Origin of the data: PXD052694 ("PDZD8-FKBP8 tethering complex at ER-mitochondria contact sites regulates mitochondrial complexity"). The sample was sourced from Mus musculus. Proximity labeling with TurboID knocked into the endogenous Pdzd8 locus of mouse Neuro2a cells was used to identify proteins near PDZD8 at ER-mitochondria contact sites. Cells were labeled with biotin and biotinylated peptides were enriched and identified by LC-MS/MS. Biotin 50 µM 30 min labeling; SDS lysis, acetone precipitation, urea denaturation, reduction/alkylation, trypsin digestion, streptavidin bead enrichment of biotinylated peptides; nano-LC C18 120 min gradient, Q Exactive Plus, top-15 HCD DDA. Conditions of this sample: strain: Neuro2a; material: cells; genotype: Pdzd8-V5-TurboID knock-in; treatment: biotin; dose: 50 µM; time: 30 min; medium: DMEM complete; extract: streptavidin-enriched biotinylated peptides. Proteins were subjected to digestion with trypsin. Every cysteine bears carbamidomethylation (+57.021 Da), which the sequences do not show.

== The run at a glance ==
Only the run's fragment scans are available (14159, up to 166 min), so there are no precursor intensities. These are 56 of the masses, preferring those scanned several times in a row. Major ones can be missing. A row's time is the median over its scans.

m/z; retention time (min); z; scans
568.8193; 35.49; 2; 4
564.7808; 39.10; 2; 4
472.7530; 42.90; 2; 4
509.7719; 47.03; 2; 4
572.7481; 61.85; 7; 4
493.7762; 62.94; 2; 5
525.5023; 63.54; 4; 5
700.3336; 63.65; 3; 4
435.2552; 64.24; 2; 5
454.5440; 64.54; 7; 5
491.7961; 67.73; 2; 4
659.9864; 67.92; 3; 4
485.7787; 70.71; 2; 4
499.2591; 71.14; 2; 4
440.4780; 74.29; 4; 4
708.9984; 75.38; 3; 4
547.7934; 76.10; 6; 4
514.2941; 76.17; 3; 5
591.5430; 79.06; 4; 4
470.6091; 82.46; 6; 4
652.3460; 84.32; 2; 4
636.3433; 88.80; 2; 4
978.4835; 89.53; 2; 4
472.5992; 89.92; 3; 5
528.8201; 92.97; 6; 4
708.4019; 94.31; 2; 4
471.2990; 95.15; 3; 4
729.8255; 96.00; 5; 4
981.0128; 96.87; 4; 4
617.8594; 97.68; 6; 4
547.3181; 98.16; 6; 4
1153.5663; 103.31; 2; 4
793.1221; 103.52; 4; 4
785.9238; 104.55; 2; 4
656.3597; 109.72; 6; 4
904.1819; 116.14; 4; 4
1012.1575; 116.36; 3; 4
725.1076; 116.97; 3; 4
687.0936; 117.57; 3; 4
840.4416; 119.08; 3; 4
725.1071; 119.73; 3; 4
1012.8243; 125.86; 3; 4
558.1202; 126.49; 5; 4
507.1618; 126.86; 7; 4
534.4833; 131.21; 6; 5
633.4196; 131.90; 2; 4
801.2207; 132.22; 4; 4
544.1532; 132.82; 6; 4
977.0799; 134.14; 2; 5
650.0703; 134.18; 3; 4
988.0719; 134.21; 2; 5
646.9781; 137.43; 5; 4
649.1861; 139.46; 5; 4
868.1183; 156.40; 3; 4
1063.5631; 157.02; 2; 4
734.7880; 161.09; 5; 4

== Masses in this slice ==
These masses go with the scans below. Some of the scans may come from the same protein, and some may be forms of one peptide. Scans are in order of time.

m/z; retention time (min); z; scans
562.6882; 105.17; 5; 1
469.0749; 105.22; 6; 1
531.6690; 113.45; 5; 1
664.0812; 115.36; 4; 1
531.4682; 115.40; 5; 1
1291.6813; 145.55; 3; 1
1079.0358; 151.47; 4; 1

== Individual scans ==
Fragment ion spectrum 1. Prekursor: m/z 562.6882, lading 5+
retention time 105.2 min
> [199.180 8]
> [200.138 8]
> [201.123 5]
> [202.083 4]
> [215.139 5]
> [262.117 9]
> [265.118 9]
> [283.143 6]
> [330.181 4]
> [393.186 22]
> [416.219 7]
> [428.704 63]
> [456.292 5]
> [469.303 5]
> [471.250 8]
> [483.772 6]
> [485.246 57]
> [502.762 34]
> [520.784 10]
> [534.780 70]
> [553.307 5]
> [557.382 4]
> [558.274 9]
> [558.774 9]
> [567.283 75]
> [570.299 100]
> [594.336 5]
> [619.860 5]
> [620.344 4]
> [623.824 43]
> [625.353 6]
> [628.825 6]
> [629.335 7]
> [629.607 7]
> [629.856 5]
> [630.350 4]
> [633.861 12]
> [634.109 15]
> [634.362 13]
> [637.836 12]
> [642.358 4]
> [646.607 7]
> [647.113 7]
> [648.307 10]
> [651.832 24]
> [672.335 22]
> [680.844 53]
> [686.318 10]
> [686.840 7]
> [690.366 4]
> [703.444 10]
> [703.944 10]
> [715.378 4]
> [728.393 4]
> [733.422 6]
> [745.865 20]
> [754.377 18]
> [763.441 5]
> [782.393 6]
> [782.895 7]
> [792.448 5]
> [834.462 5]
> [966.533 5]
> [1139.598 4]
Match: RNDYVHALVAYFNIEFTRCHKR [confident, 99%]
Interpreted peaks:
mz,ion
502.76,y7++
567.28,y8++
623.82,y9++
416.22,y9+++
680.84,y10++
754.38,y11++
648.31,b5
393.19,b6++
428.70,b7++
485.25,b8++
534.78,b9++
1139.60,b10
570.30,b10++
651.83,b11++
782.39,b13++
558.27,y8-H2O++
558.77,y8-NH3++
672.34,y10-NH3++
745.87,y11-NH3++
262.12,internal FN
782.90,b13++ 13C

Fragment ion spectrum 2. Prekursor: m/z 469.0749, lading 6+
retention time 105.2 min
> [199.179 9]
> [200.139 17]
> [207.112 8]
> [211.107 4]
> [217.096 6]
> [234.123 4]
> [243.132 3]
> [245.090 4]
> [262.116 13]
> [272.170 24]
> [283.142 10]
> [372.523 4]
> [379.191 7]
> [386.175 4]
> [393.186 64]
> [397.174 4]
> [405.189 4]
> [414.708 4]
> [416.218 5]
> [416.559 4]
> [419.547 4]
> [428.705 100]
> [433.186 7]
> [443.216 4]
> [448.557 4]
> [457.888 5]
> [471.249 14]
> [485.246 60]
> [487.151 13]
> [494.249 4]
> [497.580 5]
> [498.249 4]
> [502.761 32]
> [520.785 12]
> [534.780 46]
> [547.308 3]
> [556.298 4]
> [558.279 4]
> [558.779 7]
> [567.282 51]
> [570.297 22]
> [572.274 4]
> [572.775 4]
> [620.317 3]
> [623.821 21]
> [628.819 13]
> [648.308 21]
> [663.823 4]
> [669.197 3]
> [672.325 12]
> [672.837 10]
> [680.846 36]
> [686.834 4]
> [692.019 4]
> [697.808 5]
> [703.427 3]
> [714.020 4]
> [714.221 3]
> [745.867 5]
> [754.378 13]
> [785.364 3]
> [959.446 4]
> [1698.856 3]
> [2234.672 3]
The same neutral mass as scan 1, in a different charge state and at about the same time. Shared peaks include scan 1's b9++, b10++, y7++, y8++, y9++, y9+++, y10++ and y11++.
Match: RNDYVHALVAYFNIEFTRCHKR [confident, 99%]
Interpreted peaks:
mz,ion
502.76,y7++
567.28,y8++
623.82,y9++
416.22,y9+++
680.85,y10++
754.38,y11++
386.18,b3
648.31,b5
785.36,b6
393.19,b6++
428.71,b7++
485.25,b8++
534.78,b9++
570.30,b10++
494.25,y7-NH3++
558.28,y8-H2O++
745.87,y11-NH3++
234.12,internal FN-CO
243.13,internal IE
262.12,internal FN

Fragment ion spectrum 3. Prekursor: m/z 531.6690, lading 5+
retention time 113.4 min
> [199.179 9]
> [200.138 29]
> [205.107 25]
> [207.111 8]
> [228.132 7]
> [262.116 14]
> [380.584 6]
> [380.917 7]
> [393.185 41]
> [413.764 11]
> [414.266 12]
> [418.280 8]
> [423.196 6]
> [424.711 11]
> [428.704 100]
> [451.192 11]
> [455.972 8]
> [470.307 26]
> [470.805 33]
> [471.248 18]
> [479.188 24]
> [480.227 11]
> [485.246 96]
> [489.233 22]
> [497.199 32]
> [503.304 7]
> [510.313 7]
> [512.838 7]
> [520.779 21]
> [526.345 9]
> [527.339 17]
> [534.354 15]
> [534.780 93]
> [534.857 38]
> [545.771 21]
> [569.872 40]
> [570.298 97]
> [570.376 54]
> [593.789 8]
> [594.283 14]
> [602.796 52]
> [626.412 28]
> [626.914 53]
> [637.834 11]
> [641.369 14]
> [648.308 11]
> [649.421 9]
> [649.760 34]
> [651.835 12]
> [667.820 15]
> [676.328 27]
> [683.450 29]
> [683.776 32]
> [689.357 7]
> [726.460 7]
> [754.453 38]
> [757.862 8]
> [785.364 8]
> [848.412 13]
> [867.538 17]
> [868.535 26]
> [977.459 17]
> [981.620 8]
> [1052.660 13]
Match: RNDYVHALVAYFNIEFTRCHK isolated at M+1 [confident, 99%]
Interpreted peaks:
mz,ion
848.41,y6
424.71,y6++
977.46,y7
489.23,y7++
545.77,y8++
602.80,y9++
676.33,y10++
757.86,y11++
648.31,b5
785.36,b6
393.19,b6++
428.70,b7++
485.25,b8++
534.78,b9++
570.30,b10++
651.84,b11++
480.23,y7-H2O++
593.79,y9-H2O++
594.28,y9-NH3++
667.82,y10-NH3++
200.14,internal NI-CO
228.13,internal NI
262.12,internal FN

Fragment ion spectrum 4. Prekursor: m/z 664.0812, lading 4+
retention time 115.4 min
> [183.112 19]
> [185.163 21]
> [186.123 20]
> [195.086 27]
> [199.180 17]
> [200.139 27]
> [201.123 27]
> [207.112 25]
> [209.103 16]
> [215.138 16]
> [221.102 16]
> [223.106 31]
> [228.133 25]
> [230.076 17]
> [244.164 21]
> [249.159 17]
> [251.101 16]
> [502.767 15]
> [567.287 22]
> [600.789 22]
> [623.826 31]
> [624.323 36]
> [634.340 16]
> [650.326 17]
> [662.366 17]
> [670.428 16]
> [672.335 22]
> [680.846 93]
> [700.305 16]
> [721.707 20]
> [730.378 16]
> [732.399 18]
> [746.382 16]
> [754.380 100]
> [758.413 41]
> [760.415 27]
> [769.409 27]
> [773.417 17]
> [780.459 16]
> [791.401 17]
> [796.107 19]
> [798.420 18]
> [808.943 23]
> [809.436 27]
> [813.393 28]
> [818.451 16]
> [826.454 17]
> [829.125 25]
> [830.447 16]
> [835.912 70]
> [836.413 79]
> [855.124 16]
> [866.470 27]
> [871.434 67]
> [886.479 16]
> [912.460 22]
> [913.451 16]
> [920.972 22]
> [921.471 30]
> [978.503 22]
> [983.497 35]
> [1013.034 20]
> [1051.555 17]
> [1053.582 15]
Compared with scan 1, this peptide measures about 156.11 Da lighter. Recurring here: scan 1's y7++, y8++, y9++, y10++ and y11++. Moved by the same mass: scan 1's b10 to 983.50 (b9 here).
Match: NDYVHALVAYFNIEFTRCHKR [confident, 99%]
Interpreted peaks:
mz,ion
502.77,y7++
567.29,y8++
623.83,y9++
680.85,y10++
754.38,y11++
835.91,y12++
871.43,y13++
920.97,y14++
1013.03,y16++
230.08,b2
700.31,b6
813.39,b7
912.46,b8
983.50,b9
672.34,y10-NH3++
624.32,y9++ 13C
836.41,y12++ 13C
921.47,y14++ 13C

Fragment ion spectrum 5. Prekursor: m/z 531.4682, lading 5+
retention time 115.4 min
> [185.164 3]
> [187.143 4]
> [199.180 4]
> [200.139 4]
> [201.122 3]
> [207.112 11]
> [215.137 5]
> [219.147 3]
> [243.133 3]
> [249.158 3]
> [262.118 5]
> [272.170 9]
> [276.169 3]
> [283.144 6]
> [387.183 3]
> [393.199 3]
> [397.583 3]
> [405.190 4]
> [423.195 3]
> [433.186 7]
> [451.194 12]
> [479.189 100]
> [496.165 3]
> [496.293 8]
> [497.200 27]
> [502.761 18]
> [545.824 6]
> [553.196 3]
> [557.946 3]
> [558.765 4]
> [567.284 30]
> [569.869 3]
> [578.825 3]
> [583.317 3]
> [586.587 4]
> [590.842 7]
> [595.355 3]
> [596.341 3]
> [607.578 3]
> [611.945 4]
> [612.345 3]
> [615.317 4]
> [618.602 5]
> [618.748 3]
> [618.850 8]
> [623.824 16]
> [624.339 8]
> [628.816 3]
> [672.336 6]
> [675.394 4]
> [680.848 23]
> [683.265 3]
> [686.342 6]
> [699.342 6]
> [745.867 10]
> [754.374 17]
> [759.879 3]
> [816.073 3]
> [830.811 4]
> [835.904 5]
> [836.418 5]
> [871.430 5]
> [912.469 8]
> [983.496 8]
The same neutral mass as scan 4, at another charge and at about the same time. Recurring here: that scan's b9, y7++, y8++, y9++, y10++, y11++, y12++ and y13++.
Match: NDYVHALVAYFNIEFTRCHKR [probable, 90%]
Interpreted peaks:
mz,ion
502.76,y7++
567.28,y8++
623.82,y9++
680.85,y10++
754.37,y11++
835.90,y12++
871.43,y13++
912.47,b8
983.50,b9
558.77,y8-NH3++
615.32,y9-NH3++
672.34,y10-NH3++
745.87,y11-NH3++

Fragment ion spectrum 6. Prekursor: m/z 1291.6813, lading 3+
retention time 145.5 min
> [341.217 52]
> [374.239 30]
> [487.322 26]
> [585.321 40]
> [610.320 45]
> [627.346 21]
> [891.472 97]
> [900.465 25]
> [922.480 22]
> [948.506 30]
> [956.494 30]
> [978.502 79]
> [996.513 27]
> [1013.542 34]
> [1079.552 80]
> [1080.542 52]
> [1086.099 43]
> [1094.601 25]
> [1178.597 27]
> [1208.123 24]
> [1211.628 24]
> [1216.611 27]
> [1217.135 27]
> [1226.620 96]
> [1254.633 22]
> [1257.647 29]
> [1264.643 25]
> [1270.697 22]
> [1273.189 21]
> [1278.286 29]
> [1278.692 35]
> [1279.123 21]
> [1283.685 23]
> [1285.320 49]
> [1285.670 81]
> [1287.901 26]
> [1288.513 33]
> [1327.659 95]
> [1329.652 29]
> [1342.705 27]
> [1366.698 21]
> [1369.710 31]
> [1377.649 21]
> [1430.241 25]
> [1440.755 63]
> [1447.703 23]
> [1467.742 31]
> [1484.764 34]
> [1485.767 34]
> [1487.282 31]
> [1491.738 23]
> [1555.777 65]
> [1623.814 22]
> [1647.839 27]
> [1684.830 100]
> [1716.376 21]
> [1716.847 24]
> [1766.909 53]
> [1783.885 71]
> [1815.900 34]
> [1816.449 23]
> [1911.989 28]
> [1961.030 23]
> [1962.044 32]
Match: QLVTNACLIKEVDIYTVKVEDLTFTSPFCLQVK isolated at M+1 [confident, 98%]
Interpreted peaks:
mz,ion
374.24,y3
487.32,y4
891.47,y7
978.50,y8
1079.55,y9
1226.62,y10
1327.66,y11
1440.76,y12
1555.78,y13
1684.83,y14
1783.89,y15
1911.99,y16
956.49,y16++
1430.24,y24++
341.22,b3
627.35,b6
900.47,b8
1013.54,b9
1484.76,b13
1961.03,b17
1094.60,b19++
1273.19,b22++
610.32,b6-NH3
996.51,b9-NH3
1467.74,b13-NH3
922.48,b16-H2O++
1086.10,b19-NH3++
1208.12,b21-NH3++
1285.67,precursor-NH3+++
1485.77,b13 13C
1962.04,b17 13C

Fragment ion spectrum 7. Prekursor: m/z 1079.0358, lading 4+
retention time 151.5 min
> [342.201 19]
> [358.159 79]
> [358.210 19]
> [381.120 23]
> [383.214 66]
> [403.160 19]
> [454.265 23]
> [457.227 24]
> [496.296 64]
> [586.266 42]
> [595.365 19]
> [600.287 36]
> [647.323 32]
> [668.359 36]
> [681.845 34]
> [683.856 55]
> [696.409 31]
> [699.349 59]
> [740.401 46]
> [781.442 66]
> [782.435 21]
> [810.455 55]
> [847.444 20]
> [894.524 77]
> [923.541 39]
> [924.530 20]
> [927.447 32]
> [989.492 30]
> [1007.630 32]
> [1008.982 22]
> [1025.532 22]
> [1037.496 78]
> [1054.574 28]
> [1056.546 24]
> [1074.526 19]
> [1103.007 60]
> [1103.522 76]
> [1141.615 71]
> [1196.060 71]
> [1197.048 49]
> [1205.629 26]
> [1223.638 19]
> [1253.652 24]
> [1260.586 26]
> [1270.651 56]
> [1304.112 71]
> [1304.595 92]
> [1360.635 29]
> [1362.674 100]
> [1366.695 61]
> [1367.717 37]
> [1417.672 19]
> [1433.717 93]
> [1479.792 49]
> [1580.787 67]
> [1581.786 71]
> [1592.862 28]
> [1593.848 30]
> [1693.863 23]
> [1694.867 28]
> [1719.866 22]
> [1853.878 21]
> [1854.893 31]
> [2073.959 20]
Match: VEEVELPVEKVDIIISEWMGYCLFYESMLNTVLHAR isolated at M+1 [confident, 99%]
Interpreted peaks:
mz,ion
383.21,y3
496.30,y4
595.37,y5
696.41,y6
810.46,y7
923.54,y8
1054.57,y9
1141.62,y10
1270.65,y11
1433.72,y12
1580.79,y13
1693.86,y14
847.44,y14++
1853.88,y15
927.45,y15++
1008.98,y16++
2073.96,y17
1037.50,y17++
1103.01,y18++
1196.06,y19++
1260.59,y20++
1304.11,y21++
1360.64,y22++
989.49,y33++++
358.16,b3
457.23,b4
586.27,b5
699.35,b6
1366.70,b12
683.86,b12++
1479.79,b13
740.40,b13++
1592.86,b14
1253.65,y11-NH3
1074.53,precursor-NH3++++
342.20,internal VEL
381.12,internal GYC
403.16,internal SEW
454.27,internal PVEK
668.36,internal PVEKVD
1581.79,y13 13C
1694.87,y14 13C
1854.89,y15 13C

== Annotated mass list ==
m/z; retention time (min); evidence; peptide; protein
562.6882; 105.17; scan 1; RNDYVHALVAYFNIEFTRCHKR; Prmt1
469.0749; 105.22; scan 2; RNDYVHALVAYFNIEFTRCHKR; Prmt1
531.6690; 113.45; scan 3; RNDYVHALVAYFNIEFTRCHK isolated at M+1; Prmt1
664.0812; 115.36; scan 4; NDYVHALVAYFNIEFTRCHKR; Prmt1
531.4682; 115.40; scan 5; NDYVHALVAYFNIEFTRCHKR; Prmt1
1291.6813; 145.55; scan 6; QLVTNACLIKEVDIYTVKVEDLTFTSPFCLQVK isolated at M+1; Prmt1
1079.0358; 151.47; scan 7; VEEVELPVEKVDIIISEWMGYCLFYESMLNTVLHAR isolated at M+1; Prmt1

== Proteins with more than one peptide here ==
- Scans 1, 2, 3, 4, 5, 6 and 7: 5 peptides of Protein arginine N-methyltransferase 1 (Prmt1, Q9JIF0). These scans cover residues 146-181 and 244-298 of its 371 residues.